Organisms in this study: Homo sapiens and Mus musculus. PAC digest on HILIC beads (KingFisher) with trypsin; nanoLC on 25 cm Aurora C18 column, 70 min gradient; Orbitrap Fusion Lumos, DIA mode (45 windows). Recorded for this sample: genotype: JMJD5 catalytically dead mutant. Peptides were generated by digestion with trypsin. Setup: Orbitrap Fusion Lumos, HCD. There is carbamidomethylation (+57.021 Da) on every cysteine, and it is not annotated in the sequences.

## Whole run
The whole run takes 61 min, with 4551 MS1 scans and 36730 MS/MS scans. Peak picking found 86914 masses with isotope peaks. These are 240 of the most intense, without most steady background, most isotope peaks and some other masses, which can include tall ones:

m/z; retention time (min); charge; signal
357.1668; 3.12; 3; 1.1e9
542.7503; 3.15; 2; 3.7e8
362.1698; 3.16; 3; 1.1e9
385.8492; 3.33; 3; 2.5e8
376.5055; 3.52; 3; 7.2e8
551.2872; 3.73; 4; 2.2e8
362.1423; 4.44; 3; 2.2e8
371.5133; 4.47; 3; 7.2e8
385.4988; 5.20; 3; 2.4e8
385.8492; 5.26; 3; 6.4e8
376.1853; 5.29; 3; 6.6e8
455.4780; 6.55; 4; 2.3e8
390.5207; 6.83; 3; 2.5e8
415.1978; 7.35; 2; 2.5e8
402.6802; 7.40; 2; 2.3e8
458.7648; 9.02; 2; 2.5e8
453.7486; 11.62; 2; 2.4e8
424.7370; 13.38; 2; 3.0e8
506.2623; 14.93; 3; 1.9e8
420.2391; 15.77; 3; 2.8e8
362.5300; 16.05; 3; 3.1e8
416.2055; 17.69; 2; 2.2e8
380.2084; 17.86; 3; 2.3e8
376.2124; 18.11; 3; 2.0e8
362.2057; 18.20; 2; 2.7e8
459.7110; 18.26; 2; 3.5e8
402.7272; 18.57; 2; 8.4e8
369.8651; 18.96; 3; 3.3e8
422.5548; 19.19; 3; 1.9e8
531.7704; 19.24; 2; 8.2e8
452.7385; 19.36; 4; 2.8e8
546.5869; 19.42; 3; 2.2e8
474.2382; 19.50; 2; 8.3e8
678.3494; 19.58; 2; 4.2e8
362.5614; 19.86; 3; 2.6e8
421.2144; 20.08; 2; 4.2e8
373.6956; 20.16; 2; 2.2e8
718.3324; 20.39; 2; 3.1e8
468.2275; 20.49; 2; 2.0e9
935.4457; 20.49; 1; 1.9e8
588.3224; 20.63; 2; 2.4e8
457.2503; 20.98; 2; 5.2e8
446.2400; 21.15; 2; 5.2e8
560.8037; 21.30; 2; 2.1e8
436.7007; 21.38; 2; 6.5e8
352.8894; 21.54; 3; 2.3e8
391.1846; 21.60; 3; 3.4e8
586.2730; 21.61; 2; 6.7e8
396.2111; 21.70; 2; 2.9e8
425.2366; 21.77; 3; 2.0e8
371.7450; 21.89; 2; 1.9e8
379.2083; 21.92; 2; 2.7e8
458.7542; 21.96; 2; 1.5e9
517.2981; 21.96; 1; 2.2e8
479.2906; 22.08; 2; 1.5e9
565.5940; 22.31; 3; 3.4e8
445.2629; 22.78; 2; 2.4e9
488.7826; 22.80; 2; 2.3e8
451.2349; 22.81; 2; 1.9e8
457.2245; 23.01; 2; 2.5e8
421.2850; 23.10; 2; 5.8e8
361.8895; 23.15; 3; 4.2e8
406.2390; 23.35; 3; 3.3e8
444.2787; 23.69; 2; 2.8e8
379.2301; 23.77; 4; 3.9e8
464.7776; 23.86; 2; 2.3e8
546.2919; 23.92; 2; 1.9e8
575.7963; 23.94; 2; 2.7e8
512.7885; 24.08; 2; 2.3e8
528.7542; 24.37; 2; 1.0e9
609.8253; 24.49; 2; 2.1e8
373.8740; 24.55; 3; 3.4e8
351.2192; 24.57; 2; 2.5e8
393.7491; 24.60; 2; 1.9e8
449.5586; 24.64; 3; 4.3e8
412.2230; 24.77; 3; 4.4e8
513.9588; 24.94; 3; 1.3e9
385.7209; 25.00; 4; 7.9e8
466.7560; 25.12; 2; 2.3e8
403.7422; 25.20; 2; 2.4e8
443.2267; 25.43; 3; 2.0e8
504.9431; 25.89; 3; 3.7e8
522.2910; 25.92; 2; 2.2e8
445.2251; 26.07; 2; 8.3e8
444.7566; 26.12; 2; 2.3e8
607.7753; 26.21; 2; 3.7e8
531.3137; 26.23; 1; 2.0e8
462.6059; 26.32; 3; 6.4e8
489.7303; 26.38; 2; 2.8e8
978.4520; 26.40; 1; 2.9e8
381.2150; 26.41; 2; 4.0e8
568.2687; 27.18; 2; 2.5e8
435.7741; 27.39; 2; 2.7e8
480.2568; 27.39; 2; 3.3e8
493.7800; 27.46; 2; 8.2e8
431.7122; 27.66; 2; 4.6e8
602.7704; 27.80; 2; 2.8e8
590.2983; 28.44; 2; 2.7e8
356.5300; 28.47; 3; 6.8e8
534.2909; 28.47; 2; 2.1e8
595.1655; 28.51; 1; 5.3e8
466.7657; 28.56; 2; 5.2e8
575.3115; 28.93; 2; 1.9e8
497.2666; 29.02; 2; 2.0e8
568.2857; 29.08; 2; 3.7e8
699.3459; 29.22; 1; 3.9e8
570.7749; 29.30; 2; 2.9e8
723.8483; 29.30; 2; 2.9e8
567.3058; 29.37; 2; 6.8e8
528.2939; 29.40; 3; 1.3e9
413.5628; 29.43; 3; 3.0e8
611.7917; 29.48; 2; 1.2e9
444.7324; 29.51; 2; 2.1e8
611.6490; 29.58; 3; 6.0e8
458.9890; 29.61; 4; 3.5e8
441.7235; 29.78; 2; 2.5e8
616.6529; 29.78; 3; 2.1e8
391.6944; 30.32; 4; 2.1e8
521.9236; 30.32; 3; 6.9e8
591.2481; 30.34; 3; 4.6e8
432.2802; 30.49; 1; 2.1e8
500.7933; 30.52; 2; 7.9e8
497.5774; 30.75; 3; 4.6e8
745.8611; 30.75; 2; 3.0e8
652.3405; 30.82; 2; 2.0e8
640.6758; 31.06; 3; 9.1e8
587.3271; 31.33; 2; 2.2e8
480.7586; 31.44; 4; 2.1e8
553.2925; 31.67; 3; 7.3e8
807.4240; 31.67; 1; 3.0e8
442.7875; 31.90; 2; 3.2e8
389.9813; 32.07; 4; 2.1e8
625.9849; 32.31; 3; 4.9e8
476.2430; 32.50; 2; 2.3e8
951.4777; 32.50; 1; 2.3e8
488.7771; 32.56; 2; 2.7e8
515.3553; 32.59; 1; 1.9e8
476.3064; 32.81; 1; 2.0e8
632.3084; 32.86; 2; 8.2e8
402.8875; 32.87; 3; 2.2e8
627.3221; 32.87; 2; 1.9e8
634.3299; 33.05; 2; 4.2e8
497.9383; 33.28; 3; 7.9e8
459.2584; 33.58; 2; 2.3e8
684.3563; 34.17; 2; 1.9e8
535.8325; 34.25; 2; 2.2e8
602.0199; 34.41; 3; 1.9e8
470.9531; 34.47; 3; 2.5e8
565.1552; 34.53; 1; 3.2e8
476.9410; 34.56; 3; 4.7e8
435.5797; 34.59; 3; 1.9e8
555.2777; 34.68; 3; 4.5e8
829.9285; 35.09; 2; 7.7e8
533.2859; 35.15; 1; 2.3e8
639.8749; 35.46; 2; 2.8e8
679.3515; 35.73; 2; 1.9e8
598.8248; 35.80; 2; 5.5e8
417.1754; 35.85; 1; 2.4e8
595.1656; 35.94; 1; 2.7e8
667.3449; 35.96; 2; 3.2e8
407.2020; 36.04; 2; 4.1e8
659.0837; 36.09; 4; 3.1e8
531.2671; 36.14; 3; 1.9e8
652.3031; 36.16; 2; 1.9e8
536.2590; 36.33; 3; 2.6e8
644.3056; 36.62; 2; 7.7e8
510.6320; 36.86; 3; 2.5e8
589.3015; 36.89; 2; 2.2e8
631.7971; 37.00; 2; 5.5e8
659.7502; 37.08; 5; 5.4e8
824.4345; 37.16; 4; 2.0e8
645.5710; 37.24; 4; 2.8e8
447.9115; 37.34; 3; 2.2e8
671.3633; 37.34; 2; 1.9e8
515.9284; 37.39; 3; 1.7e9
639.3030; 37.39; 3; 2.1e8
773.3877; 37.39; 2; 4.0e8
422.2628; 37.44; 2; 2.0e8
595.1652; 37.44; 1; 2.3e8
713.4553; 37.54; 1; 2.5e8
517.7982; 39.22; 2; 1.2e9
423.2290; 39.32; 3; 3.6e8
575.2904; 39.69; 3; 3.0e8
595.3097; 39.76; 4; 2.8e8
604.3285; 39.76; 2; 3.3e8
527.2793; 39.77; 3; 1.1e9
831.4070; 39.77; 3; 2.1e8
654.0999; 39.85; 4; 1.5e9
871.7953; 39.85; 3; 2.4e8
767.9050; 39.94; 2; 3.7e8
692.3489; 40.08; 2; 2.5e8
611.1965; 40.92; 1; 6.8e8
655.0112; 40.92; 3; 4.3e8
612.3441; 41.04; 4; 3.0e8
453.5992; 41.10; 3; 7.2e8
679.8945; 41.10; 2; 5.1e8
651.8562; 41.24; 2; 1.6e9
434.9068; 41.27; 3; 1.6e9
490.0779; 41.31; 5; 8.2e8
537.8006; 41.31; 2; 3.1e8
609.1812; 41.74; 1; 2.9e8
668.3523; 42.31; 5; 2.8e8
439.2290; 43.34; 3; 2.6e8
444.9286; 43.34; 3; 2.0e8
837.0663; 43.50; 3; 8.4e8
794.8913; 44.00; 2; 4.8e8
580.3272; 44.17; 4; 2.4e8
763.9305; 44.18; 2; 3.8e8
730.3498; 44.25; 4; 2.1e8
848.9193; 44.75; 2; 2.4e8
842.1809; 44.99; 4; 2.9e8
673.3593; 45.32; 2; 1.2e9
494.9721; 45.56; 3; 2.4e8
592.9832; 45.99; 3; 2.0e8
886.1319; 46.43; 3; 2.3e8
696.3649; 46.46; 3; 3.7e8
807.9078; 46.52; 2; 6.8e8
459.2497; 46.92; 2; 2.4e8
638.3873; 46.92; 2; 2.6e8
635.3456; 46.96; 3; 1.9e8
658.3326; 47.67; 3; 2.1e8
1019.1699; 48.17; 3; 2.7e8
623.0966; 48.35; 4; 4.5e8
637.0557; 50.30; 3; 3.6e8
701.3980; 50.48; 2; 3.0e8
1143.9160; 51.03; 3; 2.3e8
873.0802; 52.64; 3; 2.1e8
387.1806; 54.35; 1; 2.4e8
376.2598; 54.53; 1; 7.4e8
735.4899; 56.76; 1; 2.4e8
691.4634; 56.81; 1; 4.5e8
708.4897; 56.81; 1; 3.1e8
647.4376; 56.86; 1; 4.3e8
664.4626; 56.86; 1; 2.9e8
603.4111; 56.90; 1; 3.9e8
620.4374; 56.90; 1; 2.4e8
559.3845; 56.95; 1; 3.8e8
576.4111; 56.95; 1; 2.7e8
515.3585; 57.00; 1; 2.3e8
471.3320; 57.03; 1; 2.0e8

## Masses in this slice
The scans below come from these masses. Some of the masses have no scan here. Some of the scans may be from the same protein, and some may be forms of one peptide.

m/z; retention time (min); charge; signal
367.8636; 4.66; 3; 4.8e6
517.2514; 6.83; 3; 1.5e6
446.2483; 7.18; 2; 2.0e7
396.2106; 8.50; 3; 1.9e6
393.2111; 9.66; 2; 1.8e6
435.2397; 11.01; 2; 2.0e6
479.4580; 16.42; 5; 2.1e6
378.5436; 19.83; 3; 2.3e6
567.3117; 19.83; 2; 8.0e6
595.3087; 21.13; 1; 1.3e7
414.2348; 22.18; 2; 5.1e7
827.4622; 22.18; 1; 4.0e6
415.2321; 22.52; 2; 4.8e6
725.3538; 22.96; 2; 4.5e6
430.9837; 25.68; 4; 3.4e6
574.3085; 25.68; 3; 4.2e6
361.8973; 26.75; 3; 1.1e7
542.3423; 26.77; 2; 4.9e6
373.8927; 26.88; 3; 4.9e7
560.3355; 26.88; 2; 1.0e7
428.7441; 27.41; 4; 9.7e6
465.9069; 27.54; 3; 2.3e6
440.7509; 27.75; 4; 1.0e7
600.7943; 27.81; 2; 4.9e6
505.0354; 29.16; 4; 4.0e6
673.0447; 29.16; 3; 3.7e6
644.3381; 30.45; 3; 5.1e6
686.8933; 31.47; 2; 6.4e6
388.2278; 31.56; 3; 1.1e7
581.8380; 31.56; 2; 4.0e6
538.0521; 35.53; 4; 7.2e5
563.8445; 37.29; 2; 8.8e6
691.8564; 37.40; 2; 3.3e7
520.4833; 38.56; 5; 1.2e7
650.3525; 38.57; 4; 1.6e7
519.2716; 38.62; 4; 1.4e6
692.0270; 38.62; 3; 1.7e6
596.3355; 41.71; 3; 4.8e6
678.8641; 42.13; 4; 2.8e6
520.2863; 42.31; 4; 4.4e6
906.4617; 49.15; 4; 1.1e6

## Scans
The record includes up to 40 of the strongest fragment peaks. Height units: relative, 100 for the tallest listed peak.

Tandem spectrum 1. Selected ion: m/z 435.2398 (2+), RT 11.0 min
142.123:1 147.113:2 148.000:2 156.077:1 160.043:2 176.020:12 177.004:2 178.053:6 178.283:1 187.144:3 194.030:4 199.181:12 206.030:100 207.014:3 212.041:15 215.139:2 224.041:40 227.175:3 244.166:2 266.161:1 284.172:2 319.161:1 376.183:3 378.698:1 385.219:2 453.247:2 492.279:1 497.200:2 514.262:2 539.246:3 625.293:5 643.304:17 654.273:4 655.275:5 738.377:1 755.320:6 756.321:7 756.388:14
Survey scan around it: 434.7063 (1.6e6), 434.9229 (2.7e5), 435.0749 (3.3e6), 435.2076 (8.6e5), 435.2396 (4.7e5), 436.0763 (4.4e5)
Identified fragments:
y(1): 147.113
y(2): 284.172
y(3): 385.219
y(4): 514.262
y(5): 643.304
y(6): 756.388
y(6)^2: 378.698
b(2): 227.175
y(2)-H2O: 266.161
y(5)-H2O: 625.293
y(6)-H2O: 738.377
a(2): 199.181
int EETH: 497.200
Top hit: ILEETHK (99%)
From: Centrosomal protein of 162 kDa (CEP162, Q5TB80)
Looks chimeric with: ITDYGGDK, 2+, precursor 434.71. Ions: b(2) 215.139, y(3) 319.161, y(4) 376.183, y(5) 539.246, y(6) 654.273, y(7) 755.320

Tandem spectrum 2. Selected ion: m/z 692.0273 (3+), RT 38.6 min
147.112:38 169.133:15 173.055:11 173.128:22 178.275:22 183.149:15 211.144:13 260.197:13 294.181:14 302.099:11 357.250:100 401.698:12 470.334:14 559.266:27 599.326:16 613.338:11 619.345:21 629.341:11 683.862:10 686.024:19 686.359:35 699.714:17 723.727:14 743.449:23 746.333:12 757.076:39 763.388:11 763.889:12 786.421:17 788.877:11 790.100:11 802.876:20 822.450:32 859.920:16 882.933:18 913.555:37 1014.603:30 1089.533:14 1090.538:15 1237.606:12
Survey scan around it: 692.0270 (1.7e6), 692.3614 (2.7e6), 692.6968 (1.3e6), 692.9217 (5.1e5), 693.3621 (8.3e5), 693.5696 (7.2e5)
Identified fragments:
y(1): 147.112
y(2): 260.197
y(3): 357.250
y(4): 470.334
y(6): 743.449
y(8): 913.555
y(9): 1014.603
b(4): 559.266
b(6)^2: 401.698
b(12)^2: 746.333
b(13)^2: 802.876
parent-H2O^3: 686.024
parent-NH3^3: 686.359
int LP-CO: 183.149
int LP: 211.144
Top hit: ERCIKDEETGLCLLPLK (99%)
From: Desmoplakin (DSP, P15924)

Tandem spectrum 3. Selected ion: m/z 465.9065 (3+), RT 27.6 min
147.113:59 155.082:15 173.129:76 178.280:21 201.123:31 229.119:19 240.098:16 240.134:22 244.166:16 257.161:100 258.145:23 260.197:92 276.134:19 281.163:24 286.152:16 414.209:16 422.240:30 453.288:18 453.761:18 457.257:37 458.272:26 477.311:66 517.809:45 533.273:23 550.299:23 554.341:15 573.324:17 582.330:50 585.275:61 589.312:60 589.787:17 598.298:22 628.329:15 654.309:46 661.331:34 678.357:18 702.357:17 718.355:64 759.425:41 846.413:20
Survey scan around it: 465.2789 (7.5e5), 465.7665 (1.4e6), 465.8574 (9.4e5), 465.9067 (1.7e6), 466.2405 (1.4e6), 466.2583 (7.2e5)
Identified fragments:
y(1): 147.113
y(3): 422.240
y(4): 550.299
y(5): 678.357
y(9)^2: 598.298
b(2): 201.123
b(4): 458.272
b(5): 589.312
b(6): 718.355
b(7): 846.413
y(2)-H2O: 257.161
y(2)-NH3: 258.145
y(4)-NH3: 533.273
y(5)-NH3: 661.331
y(9)-NH3^2: 589.787
b(5)-H2O^2: 286.152
a(2): 173.129
int QF: 276.134
Top hit: SLRTMEQQFQK (99%)
From: Centrosomal protein of 162 kDa (CEP162, Q5TB80)

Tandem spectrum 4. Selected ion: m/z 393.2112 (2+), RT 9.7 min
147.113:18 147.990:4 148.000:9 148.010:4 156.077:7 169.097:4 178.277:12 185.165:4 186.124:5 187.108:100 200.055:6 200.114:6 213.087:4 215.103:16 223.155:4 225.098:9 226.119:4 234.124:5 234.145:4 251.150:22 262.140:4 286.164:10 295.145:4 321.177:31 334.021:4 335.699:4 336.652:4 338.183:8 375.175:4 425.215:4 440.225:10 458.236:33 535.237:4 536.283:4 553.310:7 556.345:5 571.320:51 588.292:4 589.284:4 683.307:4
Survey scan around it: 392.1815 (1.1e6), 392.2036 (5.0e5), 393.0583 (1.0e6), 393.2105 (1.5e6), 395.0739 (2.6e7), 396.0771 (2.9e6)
Identified fragments:
y(1): 147.113
y(2): 234.145
y(3): 321.177
y(4): 458.236
y(5): 571.320
y(5)^2: 286.164
y(6)^2: 335.699
b(2): 215.103
y(4)-H2O: 440.225
y(5)-H2O: 553.310
a(2): 187.108
int LH-CO: 223.155
int HS: 225.098
int LH: 251.150
int LHS: 338.183
int LHSS: 425.215
Top hit: DVLHSSK (99%)
From: Centrosomal protein of 162 kDa (CEP162, Q5TB80)

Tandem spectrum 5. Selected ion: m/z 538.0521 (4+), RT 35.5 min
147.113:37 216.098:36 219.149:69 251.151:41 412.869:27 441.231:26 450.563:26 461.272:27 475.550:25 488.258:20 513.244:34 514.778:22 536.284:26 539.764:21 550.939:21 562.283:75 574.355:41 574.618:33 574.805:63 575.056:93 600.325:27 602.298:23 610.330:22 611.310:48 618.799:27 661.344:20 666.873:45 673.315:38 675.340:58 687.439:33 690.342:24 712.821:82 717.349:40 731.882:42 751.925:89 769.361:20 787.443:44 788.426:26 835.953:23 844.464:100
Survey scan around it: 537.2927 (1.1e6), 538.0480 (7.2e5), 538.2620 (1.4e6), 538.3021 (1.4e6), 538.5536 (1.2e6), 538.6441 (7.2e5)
Identified fragments:
y(1): 147.113
y(4): 461.272
y(5): 574.355
y(6): 687.439
b(8)^2: 539.764
b(10)^2: 618.799
b(10)^3: 412.869
b(11)^2: 675.340
b(11)^3: 450.563
b(12)^2: 731.882
b(12)^3: 488.258
b(13)^2: 788.426
b(14)-H2O^2: 835.953
Top hit: ERCRIEPHTGLLLLSVQK (90%)
From: Desmoplakin (DSP, P15924)

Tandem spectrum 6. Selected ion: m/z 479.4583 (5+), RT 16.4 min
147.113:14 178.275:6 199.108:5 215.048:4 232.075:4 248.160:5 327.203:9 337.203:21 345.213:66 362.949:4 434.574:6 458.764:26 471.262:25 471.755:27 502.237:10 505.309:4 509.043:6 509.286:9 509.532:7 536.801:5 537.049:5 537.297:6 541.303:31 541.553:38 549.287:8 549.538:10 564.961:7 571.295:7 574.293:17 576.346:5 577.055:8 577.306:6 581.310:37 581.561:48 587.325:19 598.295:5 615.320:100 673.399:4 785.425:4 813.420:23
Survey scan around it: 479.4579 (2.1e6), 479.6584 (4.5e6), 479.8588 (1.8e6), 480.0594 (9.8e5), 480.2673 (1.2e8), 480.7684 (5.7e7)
Identified fragments: no assignments
Top hit: none found

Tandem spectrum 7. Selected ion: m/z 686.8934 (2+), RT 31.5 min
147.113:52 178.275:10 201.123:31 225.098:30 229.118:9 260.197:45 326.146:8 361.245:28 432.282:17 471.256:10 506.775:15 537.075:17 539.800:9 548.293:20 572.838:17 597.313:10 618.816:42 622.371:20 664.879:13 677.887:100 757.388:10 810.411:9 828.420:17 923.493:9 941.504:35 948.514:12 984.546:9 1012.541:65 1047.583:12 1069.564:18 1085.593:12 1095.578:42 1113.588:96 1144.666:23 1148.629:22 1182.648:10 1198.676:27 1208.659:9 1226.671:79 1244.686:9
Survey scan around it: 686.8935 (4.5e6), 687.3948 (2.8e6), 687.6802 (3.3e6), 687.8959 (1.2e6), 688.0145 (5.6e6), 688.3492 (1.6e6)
Identified fragments: no assignments
Top hit: unassigned

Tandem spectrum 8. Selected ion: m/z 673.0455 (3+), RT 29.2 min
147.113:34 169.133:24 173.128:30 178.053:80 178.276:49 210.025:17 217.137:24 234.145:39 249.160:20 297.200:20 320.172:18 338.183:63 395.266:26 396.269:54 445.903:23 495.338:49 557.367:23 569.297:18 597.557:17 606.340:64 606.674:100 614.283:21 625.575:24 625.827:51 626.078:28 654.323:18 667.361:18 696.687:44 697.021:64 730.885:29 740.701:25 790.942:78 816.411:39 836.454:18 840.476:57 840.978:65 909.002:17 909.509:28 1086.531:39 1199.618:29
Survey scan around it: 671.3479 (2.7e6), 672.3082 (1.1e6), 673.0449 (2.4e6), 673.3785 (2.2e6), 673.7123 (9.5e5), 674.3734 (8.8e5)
Identified fragments:
y(1): 147.113
y(2): 234.145
y(5): 557.367
y(14)^2: 790.942
y(15)^2: 840.476
y(16)^2: 909.002
y(16)^3: 606.340
b(3): 338.183
b(13)^2: 730.885
b(3)-H2O: 320.172
a(2): 173.128
y(16)^3 iso1: 606.674
y(15)^2 iso1: 840.978
y(16)^2 iso1: 909.509
Top hit: SLHVANTRQEPVQPLLSK (90%)
From: Protein FAM110A (FAM110A, Q9BQ89)

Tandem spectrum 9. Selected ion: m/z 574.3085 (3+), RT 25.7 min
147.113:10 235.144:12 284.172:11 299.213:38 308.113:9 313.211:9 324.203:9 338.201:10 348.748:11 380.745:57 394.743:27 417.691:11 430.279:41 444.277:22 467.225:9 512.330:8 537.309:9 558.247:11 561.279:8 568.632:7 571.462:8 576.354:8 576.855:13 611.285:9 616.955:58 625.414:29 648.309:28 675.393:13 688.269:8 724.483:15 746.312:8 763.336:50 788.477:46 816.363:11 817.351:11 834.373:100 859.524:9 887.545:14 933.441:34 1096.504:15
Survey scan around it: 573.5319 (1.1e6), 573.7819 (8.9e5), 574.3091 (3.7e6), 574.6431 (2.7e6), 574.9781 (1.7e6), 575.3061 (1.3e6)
Identified fragments:
y(1): 147.113
y(2): 284.172
y(4): 561.279
y(5): 648.309
y(6): 763.336
y(7): 834.373
y(7)^2: 417.691
y(8): 933.441
y(8)^2: 467.225
y(9): 1096.504
b(4): 512.330
b(5): 625.414
b(5)^2: 313.211
b(6): 788.477
b(6)^2: 394.743
b(7): 887.545
b(7)^2: 444.277
b(9)^2: 537.309
y(6)-NH3: 746.312
y(7)-H2O: 816.363
y(7)-NH3: 817.351
parent-NH3^3: 568.632
Top hit: KRNLLYVADSYNHK (99%)
From: NHL repeat-containing protein 2 (NHLRC2, Q8NBF2)

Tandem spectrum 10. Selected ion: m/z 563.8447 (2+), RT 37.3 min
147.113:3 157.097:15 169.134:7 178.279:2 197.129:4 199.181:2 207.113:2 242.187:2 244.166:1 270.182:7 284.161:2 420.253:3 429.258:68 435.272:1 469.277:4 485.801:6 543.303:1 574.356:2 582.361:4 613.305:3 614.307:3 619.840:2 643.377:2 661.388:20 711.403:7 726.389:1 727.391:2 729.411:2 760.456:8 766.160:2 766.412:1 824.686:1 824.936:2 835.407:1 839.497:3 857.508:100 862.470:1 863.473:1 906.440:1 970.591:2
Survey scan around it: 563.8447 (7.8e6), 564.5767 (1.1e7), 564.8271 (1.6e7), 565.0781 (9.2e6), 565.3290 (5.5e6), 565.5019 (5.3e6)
Identified fragments:
y(1): 147.113
y(5): 574.356
y(6): 661.388
y(7): 760.456
y(8): 857.508
y(8)^2: 429.258
y(9): 970.591
y(9)^2: 485.801
b(1): 157.097
b(2): 270.182
y(6)-H2O: 643.377
y(8)-H2O: 839.497
y(8)-H2O^2: 420.253
a(2): 242.187
int PV-CO: 169.134
int PV: 197.129
int PVS: 284.161
int PVSGK: 469.277
int PVSGKL: 582.361
Top hit: [Carbamyl]-LIPVSGKLEK (85%)
From: Leucine zipper putative tumor suppressor 2 (LZTS2, Q9BRK4)

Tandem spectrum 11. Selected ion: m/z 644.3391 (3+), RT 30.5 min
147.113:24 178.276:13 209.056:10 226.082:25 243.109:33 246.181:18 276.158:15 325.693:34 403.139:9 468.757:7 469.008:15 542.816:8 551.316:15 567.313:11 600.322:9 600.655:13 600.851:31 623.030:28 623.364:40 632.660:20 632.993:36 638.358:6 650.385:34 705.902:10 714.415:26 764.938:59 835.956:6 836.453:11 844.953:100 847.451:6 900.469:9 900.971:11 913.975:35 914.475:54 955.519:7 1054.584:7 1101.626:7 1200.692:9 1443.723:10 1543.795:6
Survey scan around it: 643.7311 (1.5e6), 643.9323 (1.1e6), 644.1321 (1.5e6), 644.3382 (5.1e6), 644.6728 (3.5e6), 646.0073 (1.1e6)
Identified fragments:
y(1): 147.113
y(2): 246.181
y(9): 1101.626
y(9)^2: 551.316
y(10): 1200.692
y(10)^2: 600.851
y(11)^2: 650.385
y(12)^2: 714.415
y(13)^2: 764.938
y(14)^2: 844.953
b(2): 243.109
b(3): 403.139
y(12)-NH3^2: 705.902
y(14)-H2O^2: 835.956
y(15)-NH3^2: 900.469
b(2)-NH3: 226.082
y(14)-H2O^2 iso1: 836.453
y(15)-NH3^2 iso1: 900.971
Top hit: NQCTQVVQERESLLVK (99%)
From: Desmoplakin (DSP, P15924)

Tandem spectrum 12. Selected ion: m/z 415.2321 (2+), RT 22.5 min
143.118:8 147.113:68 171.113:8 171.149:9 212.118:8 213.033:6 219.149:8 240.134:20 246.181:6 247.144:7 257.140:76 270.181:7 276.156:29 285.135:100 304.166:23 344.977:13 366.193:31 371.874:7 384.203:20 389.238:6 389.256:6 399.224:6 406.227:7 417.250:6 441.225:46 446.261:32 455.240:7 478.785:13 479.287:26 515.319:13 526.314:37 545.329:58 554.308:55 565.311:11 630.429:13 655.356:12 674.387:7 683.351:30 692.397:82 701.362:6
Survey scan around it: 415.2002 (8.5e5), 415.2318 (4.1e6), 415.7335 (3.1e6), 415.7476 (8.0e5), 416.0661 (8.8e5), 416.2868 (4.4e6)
Identified fragments:
y(1): 147.113
y(2): 276.156
y(3): 389.238
y(4): 446.261
y(5): 545.329
y(6): 692.397
b(2): 285.135
b(3): 384.203
b(4): 441.225
b(5): 554.308
b(6): 683.351
y(6)-H2O: 674.387
b(3)-H2O: 366.193
a(2): 257.140
a(5): 526.314
a(6): 655.356
parent-H2O^2: 406.227
int GL-CO: 143.118
int GL: 171.113
int FV-CO: 219.149
int FV: 247.144
int VGL: 270.181
int FVG: 304.166
int VGLE: 399.224
int FVGL: 417.250
Top hit: HFVGLEK (99%)
From: Centrosomal protein of 162 kDa (CEP162, Q5TB80)

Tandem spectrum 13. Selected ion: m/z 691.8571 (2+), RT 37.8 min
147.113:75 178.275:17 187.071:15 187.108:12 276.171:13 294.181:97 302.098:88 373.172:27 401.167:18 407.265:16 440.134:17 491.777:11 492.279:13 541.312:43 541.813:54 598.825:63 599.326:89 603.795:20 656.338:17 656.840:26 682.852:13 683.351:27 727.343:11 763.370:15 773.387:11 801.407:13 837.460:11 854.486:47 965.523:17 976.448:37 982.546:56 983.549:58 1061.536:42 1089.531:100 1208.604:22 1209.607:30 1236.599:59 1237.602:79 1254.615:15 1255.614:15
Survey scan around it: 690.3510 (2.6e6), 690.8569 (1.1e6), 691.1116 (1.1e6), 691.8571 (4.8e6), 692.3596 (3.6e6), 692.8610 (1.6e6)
Identified fragments:
y(1): 147.113
y(2): 294.181
y(3): 407.265
y(8)^2: 541.312
y(9)^2: 598.825
b(2): 187.071
b(3): 302.098
b(8): 976.448
b(9): 1089.531
b(10): 1236.599
y(2)-H2O: 276.171
a(9): 1061.536
a(10): 1208.604
parent-H2O^2: 682.852
y(8)^2 iso1: 541.813
y(9)^2 iso1: 599.326
a(10) iso1: 1209.607
b(10) iso1: 1237.602
Top hit: EGDNRYLQLFK (75%)
From: Toll-like receptor 7 (TLR7, Q9NYK1), if the peptide is right

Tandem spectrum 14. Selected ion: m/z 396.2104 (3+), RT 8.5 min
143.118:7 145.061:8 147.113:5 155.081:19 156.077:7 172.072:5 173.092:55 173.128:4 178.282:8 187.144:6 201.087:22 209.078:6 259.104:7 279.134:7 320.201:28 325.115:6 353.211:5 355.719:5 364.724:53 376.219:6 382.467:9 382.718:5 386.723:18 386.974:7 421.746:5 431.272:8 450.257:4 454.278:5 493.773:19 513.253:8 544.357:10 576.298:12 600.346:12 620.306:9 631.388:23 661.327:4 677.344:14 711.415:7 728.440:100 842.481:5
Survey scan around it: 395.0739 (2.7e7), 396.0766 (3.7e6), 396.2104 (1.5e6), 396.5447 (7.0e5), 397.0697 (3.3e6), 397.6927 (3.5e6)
Identified fragments:
y(1): 147.113
y(3): 431.272
y(4): 544.357
y(5): 631.388
y(6): 728.440
y(6)^2: 364.724
y(7): 842.481
y(7)^2: 421.746
y(8)^2: 450.257
y(9)^2: 493.773
b(2): 201.087
y(6)-NH3: 711.415
y(6)-H2O^2: 355.719
a(2): 173.092
int SG: 145.061
int GN: 172.072
int SGN: 259.104
int PSIR: 454.278
Top hit: AESGNPSIRQK (99%)
From: Centrosomal protein of 162 kDa (CEP162, Q5TB80)

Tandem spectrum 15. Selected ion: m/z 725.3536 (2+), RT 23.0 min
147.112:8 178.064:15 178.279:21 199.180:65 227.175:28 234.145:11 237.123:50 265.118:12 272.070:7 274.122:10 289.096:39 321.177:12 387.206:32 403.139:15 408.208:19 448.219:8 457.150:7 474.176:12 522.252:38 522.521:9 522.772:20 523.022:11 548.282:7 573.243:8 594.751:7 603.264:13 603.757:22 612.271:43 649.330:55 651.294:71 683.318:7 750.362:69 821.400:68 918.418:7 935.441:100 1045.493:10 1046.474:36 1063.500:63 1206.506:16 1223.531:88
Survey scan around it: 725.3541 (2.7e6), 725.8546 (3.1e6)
Identified fragments:
y(1): 147.112
y(2): 234.145
y(3): 321.177
y(4): 408.208
y(5): 522.252
y(6): 651.294
y(7): 750.362
y(8): 821.400
y(9): 935.441
y(10): 1063.500
y(11): 1223.531
y(11)^2: 612.271
b(2): 227.175
b(3): 387.206
y(9)-NH3: 918.418
y(10)-H2O: 1045.493
y(10)-NH3: 1046.474
y(11)-NH3: 1206.506
y(11)-H2O^2: 603.264
y(11)-NH3^2: 603.757
b(6)-NH3: 683.318
a(2): 199.180
int LC: 274.122
int CQ: 289.096
int CQN: 403.139
int CQNA: 474.176
Top hit: LLCQNAVENSSSK (99%)
From: Centrosomal protein of 162 kDa (CEP162, Q5TB80)

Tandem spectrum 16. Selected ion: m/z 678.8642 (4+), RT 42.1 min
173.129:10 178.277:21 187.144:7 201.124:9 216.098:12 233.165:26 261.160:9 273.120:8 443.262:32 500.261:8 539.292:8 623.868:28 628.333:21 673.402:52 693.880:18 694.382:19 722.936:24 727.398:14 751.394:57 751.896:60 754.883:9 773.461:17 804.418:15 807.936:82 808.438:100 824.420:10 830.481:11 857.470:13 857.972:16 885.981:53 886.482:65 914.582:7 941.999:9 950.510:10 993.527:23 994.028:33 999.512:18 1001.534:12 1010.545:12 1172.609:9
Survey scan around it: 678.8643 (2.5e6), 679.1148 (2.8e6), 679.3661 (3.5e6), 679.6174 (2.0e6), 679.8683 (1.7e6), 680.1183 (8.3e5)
Identified fragments:
y(4): 443.262
y(12)^2: 693.880
y(13)^2: 751.394
y(14)^2: 807.936
y(15)^2: 857.470
y(16)^2: 885.981
y(18)^2: 993.527
b(2): 201.124
b(6): 628.333
b(7): 727.398
b(10): 999.512
a(2): 173.129
int SQG: 273.120
y(12)^2 iso1: 694.382
y(13)^2 iso1: 751.896
y(14)^2 iso1: 808.438
y(15)^2 iso1: 857.972
y(16)^2 iso1: 886.482
y(18)^2 iso1: 994.028
Top hit: LSLQDAVSQGVIDQDMATRLKPAQK (90%)
From: Desmoplakin (DSP, P15924)

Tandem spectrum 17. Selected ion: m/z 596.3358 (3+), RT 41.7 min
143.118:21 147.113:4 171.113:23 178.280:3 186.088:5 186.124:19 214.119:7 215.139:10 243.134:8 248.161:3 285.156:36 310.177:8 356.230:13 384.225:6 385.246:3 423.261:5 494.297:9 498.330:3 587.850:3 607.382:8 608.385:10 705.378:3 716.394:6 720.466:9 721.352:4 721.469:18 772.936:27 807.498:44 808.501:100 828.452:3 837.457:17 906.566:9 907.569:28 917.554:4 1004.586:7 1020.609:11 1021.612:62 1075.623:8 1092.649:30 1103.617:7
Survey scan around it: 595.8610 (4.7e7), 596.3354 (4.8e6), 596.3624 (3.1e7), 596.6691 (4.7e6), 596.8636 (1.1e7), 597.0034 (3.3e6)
Identified fragments:
y(1): 147.113
y(2): 248.161
y(6): 705.378
y(12)^2: 716.394
y(13)^2: 772.936
y(14)^2: 837.457
b(2): 243.134
y(14)-H2O^2: 828.452
a(2): 215.139
Top hit: IEIERLQSLTENLTK (90%)
From: Desmoplakin (DSP, P15924)
Looks chimeric with: VANVSLLALYK, 2+, precursor 595.86. Ions: b(2) 171.113, b(3) 285.156, y(2) 310.177, b(4) 384.225, y(3) 423.261, y(4) 494.297, y(5) 607.382, y(6) 720.466, y(7) 807.498, y(8) 906.566, y(9) 1020.609

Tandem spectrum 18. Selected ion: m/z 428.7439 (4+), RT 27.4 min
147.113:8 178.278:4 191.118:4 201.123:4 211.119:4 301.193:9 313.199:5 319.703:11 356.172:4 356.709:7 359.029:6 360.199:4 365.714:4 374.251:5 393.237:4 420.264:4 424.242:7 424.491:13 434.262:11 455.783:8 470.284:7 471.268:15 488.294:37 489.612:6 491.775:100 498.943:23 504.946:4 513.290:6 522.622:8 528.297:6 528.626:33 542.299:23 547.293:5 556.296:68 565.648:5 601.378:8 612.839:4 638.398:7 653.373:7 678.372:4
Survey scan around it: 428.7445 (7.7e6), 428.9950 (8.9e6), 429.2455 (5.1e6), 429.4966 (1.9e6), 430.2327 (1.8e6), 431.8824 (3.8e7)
Identified fragments:
y(1): 147.113
y(3): 374.251
y(4): 488.294
y(5): 601.378
y(5)^2: 301.193
y(6)^2: 365.714
b(5)^2: 313.199
b(7)^2: 434.262
b(8)^2: 491.775
b(9)^2: 556.296
b(10)^2: 612.839
b(12)^3: 498.943
b(13)^3: 522.622
y(2)-NH3: 201.123
y(4)-H2O: 470.284
y(4)-NH3: 471.268
y(6)-H2O^2: 356.709
b(2)-NH3: 211.119
b(9)-H2O^2: 547.293
parent-H2O^4: 424.242
parent-NH3^4: 424.491
Top hit: ARLQRLEDELNRAK (99%)
From: Desmoplakin (DSP, P15924)

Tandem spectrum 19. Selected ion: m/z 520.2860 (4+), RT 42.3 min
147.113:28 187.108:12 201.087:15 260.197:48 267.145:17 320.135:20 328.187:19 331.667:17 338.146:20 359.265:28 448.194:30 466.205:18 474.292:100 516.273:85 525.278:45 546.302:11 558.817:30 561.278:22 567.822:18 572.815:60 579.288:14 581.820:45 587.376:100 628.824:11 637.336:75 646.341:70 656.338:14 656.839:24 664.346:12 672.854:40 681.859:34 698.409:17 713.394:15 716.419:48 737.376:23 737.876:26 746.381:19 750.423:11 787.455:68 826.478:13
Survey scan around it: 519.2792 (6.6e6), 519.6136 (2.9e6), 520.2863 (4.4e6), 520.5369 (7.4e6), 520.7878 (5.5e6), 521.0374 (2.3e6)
Identified fragments:
y(1): 147.113
y(2): 260.197
y(3): 359.265
y(4): 474.292
y(5): 587.376
y(6): 716.419
y(7): 787.455
y(13)^2: 750.423
b(2): 201.087
b(3): 338.146
b(4): 466.205
b(5): 579.288
b(9)^2: 525.278
b(10)^2: 581.820
b(11)^2: 646.341
b(12)^2: 681.859
b(13)^2: 746.381
y(6)-H2O: 698.409
b(3)-H2O: 320.135
b(4)-H2O: 448.194
b(5)-H2O: 561.278
b(6)-H2O^2: 331.667
b(9)-H2O^2: 516.273
b(10)-H2O^2: 572.815
b(11)-H2O^2: 637.336
b(12)-H2O^2: 672.854
b(13)-H2O^2: 737.376
int IDV: 328.187
b(13)-H2O^2 iso1: 737.876
Top hit: EAHQITVRNLEAEIDVLK (99%)
From: Centrosomal protein of 162 kDa (CEP162, Q5TB80)

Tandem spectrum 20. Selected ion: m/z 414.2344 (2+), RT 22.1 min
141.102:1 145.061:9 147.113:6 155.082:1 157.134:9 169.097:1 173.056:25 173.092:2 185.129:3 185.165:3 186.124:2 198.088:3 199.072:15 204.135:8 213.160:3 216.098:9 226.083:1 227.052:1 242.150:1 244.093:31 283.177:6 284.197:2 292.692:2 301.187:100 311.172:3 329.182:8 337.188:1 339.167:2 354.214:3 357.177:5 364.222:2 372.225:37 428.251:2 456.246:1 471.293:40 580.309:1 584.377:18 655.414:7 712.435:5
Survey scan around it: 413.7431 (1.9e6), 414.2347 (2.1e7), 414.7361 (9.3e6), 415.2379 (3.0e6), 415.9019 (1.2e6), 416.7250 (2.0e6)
Identified fragments:
y(1): 147.113
y(3): 372.225
y(4): 471.293
y(5): 584.377
y(5)^2: 292.692
y(6): 655.414
y(7): 712.435
b(2): 173.056
b(3): 244.093
b(4): 357.177
b(5): 456.246
y(3)-H2O: 354.214
b(3)-H2O: 226.083
b(4)-H2O: 339.167
a(2): 145.061
a(3): 216.098
a(4): 329.182
a(5): 428.251
int AL-CO: 157.134
int AL: 185.129
int LV-CO: 185.165
int LV: 213.160
int GAL: 242.150
int ALV: 284.197
Top hit: DGALVQPK (99%)
From: Ryanodine receptor 1 (RYR1, P21817)

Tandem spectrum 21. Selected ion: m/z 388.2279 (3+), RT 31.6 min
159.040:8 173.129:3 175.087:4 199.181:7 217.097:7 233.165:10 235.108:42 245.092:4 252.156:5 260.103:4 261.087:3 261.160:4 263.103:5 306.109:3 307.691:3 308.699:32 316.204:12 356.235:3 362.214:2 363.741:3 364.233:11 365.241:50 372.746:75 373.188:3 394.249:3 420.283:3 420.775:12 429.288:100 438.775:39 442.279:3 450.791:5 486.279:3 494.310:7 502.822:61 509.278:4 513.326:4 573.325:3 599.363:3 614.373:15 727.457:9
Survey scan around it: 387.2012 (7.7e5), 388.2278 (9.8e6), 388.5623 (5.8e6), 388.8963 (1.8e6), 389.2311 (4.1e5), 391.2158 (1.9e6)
Identified fragments:
y(5)^2: 316.204
y(6)^2: 372.746
y(7)^2: 429.288
y(8)^2: 502.822
b(1): 159.040
b(2): 306.109
y(4)-NH3: 513.326
y(5)-NH3: 614.373
y(5)-NH3^2: 307.691
y(6)-NH3: 727.457
y(6)-H2O^2: 363.741
y(6)-NH3^2: 364.233
y(7)-H2O^2: 420.283
y(7)-NH3^2: 420.775
y(8)-NH3^2: 494.310
int FL-CO: 233.165
int FL: 261.160
int LTAR: 442.279
Top hit: [Carbamyl]-DFLLTARRK (90%)
From: Large ribosomal subunit protein eL38 (RPL38, P63173)

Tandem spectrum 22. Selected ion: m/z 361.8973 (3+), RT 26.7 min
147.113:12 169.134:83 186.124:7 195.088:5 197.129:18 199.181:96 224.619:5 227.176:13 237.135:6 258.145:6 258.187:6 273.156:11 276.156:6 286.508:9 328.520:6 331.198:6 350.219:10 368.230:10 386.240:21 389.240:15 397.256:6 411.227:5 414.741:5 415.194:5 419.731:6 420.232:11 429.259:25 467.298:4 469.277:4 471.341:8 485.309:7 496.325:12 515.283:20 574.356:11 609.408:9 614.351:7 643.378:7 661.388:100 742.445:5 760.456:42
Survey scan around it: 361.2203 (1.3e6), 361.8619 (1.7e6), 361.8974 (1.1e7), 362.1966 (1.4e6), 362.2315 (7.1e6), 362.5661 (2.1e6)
Relative to scan 10, the neutral mass is about 43.00 Da lighter. Shared peaks include that scan's y(1), y(5), y(6), y(7) and y(8)^2. Moved by the same mass: scan 10's b(2) to 227.176.
Identified fragments:
y(1): 147.113
y(2): 276.156
y(3): 389.240
y(5): 574.356
y(6): 661.388
y(6)^2: 331.198
y(7): 760.456
y(8)^2: 429.259
y(8)^3: 286.508
b(2): 227.176
y(2)-H2O: 258.145
y(6)-H2O: 643.378
y(7)-H2O: 742.445
a(2): 199.181
int PV-CO: 169.134
int GK: 186.124
int PV: 197.129
int SGK: 273.156
int SGKL: 386.240
int PVSGK: 469.277
Top hit: LIPVSGKLEK (99%)
From: Leucine zipper putative tumor suppressor 2 (LZTS2, Q9BRK4)

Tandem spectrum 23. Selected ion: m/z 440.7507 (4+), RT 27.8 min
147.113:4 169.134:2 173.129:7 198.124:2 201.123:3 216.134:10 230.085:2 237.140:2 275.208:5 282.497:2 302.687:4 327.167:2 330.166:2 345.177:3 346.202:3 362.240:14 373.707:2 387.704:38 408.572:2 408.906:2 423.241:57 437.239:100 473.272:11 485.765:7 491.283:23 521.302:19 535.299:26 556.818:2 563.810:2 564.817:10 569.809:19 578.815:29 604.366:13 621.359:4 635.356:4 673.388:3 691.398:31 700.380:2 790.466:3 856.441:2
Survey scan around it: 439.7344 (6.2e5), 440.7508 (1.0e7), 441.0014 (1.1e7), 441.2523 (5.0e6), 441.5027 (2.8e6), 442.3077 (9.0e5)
Identified fragments:
y(1): 147.113
y(2): 275.208
y(3): 362.240
y(4): 491.283
y(5): 604.366
y(5)^2: 302.687
y(6): 691.398
y(6)^2: 346.202
y(7): 790.466
b(6)^2: 387.704
b(7)^2: 437.239
b(8)^2: 485.765
b(9)^2: 535.299
b(10)^2: 578.815
b(11)^2: 635.356
y(4)-H2O: 473.272
y(4)-H2O^2: 237.140
y(6)-H2O: 673.388
b(7)-NH3: 856.441
b(10)-H2O^2: 569.809
int SL-CO: 173.129
int SK-H2O: 198.124
int SL: 201.123
int SK: 216.134
int ESK-H2O: 327.167
int SLE: 330.166
int ESK: 345.177
Top hit: RAERFNVPVSLESKK (99%)
From: SAP domain-containing ribonucleoprotein (SARNP, P82979)

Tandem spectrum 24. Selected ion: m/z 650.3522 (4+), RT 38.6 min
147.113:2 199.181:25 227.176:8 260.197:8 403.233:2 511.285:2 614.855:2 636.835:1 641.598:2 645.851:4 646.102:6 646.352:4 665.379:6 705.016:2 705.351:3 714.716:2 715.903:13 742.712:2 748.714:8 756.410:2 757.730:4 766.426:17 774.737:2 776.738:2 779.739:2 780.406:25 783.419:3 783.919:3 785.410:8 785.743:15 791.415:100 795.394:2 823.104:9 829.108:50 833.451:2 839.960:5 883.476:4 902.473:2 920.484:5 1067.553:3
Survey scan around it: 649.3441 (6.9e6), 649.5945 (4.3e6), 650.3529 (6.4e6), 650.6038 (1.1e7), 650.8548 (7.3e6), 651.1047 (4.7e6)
Identified fragments:
y(1): 147.113
y(2): 260.197
y(10)^2: 614.855
y(11)^2: 665.379
y(12)^2: 715.903
y(13)^2: 766.426
y(13)^3: 511.285
y(14)^2: 839.960
y(15)^2: 883.476
y(18)^3: 714.716
y(19)^3: 757.730
y(20)^3: 791.415
y(21)^3: 829.108
b(2): 227.176
b(7): 833.451
b(8): 920.484
b(9): 1067.553
b(20)^3: 780.406
b(8)-H2O: 902.473
a(2): 199.181
parent-H2O^4: 645.851
parent-NH3^4: 646.102
parent-NH3^4 iso1: 646.352
Top hit: ILTERGYSFTTTAEREIVRDIK (99%)
From: Actin, cytoplasmic 1 (ACTB, P60709) (or a close relative)

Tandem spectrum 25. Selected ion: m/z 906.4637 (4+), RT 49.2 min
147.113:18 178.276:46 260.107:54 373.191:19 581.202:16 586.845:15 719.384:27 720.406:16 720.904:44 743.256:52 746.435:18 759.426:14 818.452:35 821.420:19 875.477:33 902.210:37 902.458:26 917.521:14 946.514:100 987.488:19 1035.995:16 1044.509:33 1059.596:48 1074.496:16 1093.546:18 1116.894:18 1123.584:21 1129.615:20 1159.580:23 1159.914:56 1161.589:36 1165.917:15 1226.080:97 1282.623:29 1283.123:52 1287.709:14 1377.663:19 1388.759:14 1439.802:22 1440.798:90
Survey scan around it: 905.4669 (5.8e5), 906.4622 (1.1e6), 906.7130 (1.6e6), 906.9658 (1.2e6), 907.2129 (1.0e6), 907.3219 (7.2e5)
Identified fragments:
y(1): 147.113
y(6): 746.435
y(7): 875.477
y(8): 946.514
y(9): 1059.596
y(10)^2: 586.845
y(11): 1287.709
y(12): 1388.759
y(19)^2: 1123.584
y(21)^3: 821.420
b(6): 719.384
b(7): 818.452
b(8): 917.521
b(10): 1161.589
b(12): 1377.663
b(17)^2: 987.488
b(18)^2: 1044.509
b(21)^2: 1226.080
b(22)^2: 1282.623
b(29)^3: 1116.894
b(30)^3: 1159.580
b(18)-NH3^2: 1035.995
parent-NH3^4: 902.210
parent-NH3^4 iso1: 902.458
b(30)^3 iso1: 1159.914
b(22)^2 iso1: 1283.123
Top hit: SRFLSQVVEDSEPTRNQNFTDLLAELRMAQK (99%)
From: Centrosomal protein of 162 kDa (CEP162, Q5TB80)

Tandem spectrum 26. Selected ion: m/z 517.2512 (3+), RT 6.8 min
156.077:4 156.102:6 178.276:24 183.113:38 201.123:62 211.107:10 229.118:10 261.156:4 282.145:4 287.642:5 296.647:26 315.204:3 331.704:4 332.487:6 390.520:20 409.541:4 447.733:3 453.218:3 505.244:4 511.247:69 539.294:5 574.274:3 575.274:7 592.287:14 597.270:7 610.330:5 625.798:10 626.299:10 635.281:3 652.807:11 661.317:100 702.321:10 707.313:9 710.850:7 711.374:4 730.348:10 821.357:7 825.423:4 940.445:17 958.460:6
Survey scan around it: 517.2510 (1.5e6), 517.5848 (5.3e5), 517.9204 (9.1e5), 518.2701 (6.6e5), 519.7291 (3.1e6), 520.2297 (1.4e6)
Identified fragments:
y(4): 592.287
y(4)^2: 296.647
y(5): 707.313
y(6): 821.357
y(9)^2: 575.274
y(10)^2: 625.798
y(11)^2: 661.317
y(12)^2: 710.850
b(2): 229.118
b(9): 958.460
b(12)^2: 702.321
y(4)-H2O: 574.274
y(4)-H2O^2: 287.642
y(11)-NH3^2: 652.807
b(2)-H2O: 211.107
b(3)-H2O: 282.145
b(5)-H2O: 539.294
b(6)-H2O: 610.330
b(7)-H2O: 711.374
b(8)-H2O: 825.423
b(9)-H2O: 940.445
a(2): 201.123
parent-H2O^3: 511.247
y(10)^2 iso1: 626.299
Top hit: EVATRATNDERCK (99%)
From: Tyrosine-protein phosphatase non-receptor type 21 (PTPN21, Q16825)

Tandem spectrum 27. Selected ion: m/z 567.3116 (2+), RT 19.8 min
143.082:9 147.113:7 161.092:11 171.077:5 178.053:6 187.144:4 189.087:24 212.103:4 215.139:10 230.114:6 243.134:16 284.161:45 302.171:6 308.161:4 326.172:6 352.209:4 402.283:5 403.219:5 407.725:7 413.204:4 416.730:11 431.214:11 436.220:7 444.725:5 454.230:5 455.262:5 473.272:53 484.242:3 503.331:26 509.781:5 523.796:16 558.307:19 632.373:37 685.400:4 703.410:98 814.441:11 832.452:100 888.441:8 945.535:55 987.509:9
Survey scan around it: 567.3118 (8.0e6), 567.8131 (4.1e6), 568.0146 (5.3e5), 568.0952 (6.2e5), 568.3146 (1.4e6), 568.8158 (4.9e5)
Identified fragments:
y(1): 147.113
y(3): 402.283
y(4): 503.331
y(5): 632.373
y(6): 703.410
y(6)^2: 352.209
y(7): 832.452
y(7)^2: 416.730
y(8): 945.535
y(8)^2: 473.272
y(9)^2: 523.796
b(2): 189.087
b(3): 302.171
b(4): 431.214
b(8): 888.441
b(8)^2: 444.725
b(9): 987.509
y(6)-H2O: 685.400
y(7)-H2O: 814.441
y(7)-H2O^2: 407.725
b(2)-H2O: 171.077
b(3)-H2O: 284.161
b(4)-H2O: 413.204
b(5)-H2O: 484.242
a(2): 161.092
a(4): 403.219
parent-H2O^2: 558.307
int TL-CO: 187.144
int TL: 215.139
int LE: 243.134
Top hit: STLEAETRVK (99%)
From: Desmoplakin (DSP, P15924)

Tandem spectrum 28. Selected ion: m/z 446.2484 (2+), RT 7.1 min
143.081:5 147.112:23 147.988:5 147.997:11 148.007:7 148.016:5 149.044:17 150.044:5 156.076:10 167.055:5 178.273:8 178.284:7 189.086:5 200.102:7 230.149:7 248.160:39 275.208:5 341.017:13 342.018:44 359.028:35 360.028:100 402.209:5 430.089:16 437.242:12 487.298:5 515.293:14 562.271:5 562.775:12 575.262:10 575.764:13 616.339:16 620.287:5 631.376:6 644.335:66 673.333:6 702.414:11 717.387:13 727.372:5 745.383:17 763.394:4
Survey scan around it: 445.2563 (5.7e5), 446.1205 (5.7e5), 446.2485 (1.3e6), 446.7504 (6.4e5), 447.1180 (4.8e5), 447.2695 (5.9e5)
Identified fragments: no assignments
Top hit: unassigned

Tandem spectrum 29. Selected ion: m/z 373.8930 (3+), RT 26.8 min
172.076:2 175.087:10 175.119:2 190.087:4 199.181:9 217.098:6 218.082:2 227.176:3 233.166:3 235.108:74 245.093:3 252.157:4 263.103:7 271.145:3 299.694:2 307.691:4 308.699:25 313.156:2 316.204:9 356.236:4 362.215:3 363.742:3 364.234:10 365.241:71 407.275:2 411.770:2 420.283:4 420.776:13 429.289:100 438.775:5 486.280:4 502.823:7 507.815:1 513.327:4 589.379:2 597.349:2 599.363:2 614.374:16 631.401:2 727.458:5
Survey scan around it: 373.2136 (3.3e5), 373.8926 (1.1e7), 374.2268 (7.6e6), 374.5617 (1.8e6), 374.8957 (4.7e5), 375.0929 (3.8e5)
Compared with scan 21, this peptide measures about 43.00 Da lighter. Recurring here: scan 21's y(5)^2, y(7)^2 and y(8)^2. Shifted by that mass: that scan's b(2) to 263.103.
Identified fragments:
y(5): 631.401
y(5)^2: 316.204
y(7)^2: 429.289
y(8)^2: 502.823
b(2): 263.103
y(4)-NH3: 513.327
y(5)-NH3: 614.374
y(5)-NH3^2: 307.691
y(6)-NH3: 727.458
y(6)-H2O^2: 363.742
y(6)-NH3^2: 364.234
y(7)-H2O^2: 420.283
y(7)-NH3^2: 420.776
b(2)-H2O: 245.093
a(2): 235.108
int LL-CO: 199.181
int LL: 227.176
Top hit: DFLLTARRK (90%)
From: Large ribosomal subunit protein eL38 (RPL38, P63173)

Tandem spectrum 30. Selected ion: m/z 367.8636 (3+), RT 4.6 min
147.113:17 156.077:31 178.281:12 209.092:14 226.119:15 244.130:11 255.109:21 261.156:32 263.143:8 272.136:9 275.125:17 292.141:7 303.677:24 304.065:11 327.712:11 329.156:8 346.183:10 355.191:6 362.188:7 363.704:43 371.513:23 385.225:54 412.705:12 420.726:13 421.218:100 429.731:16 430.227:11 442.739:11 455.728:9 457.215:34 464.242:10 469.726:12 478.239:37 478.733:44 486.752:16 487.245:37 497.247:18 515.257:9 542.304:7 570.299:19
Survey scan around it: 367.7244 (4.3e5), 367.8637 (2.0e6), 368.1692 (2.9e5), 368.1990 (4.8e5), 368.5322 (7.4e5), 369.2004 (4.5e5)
Identified fragments:
y(1): 147.113
y(2): 261.156
b(2): 272.136
b(3): 329.156
b(4): 457.215
b(5): 570.299
b(6)^2: 363.704
b(7)^2: 421.218
b(8)^2: 478.239
y(2)-NH3: 244.130
y(4)-NH3: 515.257
b(2)-NH3: 255.109
b(3)-H2O^2: 156.077
b(6)-NH3^2: 355.191
b(7)-NH3^2: 412.705
b(8)-NH3^2: 469.726
a(5): 542.304
parent-NH3^3: 362.188
Top hit: DRGQIRDNK (99%)
From: NHL repeat-containing protein 2 (NHLRC2, Q8NBF2)

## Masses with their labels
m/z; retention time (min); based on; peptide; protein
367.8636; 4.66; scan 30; DRGQIRDNK; NHLRC2
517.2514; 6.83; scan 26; EVATRATNDERCK; PTPN21
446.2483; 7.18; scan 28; unknown; -
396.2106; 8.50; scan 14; AESGNPSIRQK; CEP162
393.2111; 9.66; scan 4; DVLHSSK; CEP162
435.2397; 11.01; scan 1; ILEETHK; CEP162
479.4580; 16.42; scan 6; unknown; -
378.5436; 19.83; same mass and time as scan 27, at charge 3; STLEAETRVK; DSP
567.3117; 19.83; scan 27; STLEAETRVK; DSP
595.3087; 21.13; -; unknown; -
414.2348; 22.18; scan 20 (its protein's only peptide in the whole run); DGALVQPK; RYR1 (rests on one peptide)
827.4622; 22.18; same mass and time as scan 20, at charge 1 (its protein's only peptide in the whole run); DGALVQPK; RYR1 (rests on one peptide)
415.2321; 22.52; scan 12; HFVGLEK; CEP162
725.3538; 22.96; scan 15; LLCQNAVENSSSK; CEP162
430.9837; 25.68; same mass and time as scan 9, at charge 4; KRNLLYVADSYNHK; NHLRC2
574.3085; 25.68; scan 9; KRNLLYVADSYNHK; NHLRC2
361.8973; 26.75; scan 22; LIPVSGKLEK; LZTS2
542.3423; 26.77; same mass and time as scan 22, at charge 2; LIPVSGKLEK; LZTS2
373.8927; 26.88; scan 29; DFLLTARRK; RPL38
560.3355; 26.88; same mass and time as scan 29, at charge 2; DFLLTARRK; RPL38
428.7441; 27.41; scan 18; ARLQRLEDELNRAK; DSP
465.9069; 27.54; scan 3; SLRTMEQQFQK; CEP162
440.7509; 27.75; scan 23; RAERFNVPVSLESKK; SARNP
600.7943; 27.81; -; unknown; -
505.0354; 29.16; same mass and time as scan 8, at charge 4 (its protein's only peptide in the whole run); SLHVANTRQEPVQPLLSK; FAM110A (rests on one peptide)
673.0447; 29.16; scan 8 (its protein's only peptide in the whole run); SLHVANTRQEPVQPLLSK; FAM110A (rests on one peptide)
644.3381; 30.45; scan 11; NQCTQVVQERESLLVK; DSP
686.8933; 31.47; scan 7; unknown; -
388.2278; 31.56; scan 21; [Carbamyl]-DFLLTARRK; RPL38
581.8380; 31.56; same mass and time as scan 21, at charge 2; [Carbamyl]-DFLLTARRK; RPL38
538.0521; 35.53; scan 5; ERCRIEPHTGLLLLSVQK; DSP
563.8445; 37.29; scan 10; [Carbamyl]-LIPVSGKLEK; LZTS2
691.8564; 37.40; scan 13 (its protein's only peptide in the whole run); EGDNRYLQLFK (uncertain); TLR7, if the peptide is right (rests on one peptide)
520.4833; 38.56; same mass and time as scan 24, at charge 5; ILTERGYSFTTTAEREIVRDIK; ACTB (or a close relative)
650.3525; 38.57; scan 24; ILTERGYSFTTTAEREIVRDIK; ACTB (or a close relative)
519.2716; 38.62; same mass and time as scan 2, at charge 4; ERCIKDEETGLCLLPLK; DSP
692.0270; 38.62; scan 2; ERCIKDEETGLCLLPLK; DSP
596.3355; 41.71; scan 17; IEIERLQSLTENLTK; DSP
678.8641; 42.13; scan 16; LSLQDAVSQGVIDQDMATRLKPAQK; DSP
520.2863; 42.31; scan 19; EAHQITVRNLEAEIDVLK; CEP162
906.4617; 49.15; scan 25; SRFLSQVVEDSEPTRNQNFTDLLAELRMAQK; CEP162

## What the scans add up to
- Scans 1, 3, 4, 12, 14, 15, 19 and 25: 8 peptides of Centrosomal protein of 162 kDa (CEP162, Q5TB80). These scans cover residues 766-796, 846-852, 898-908, 986-996, 1036-1053, 1138-1144, 1233-1245 and 1311-1317 of its 1403 residues.
- Scans 2, 5, 11, 16, 17, 18 and 27: 7 peptides of Desmoplakin (DSP, P15924). These scans cover residues 1701-1715, 1803-1818, 1827-1850, 2188-2205, 2431-2447 and 2669-2693 of its 2871 residues.
- Scans 9 and 30: 2 peptides of NHL repeat-containing protein 2 (NHLRC2, Q8NBF2). These scans cover residues 200-208 and 485-498 of its 726 residues.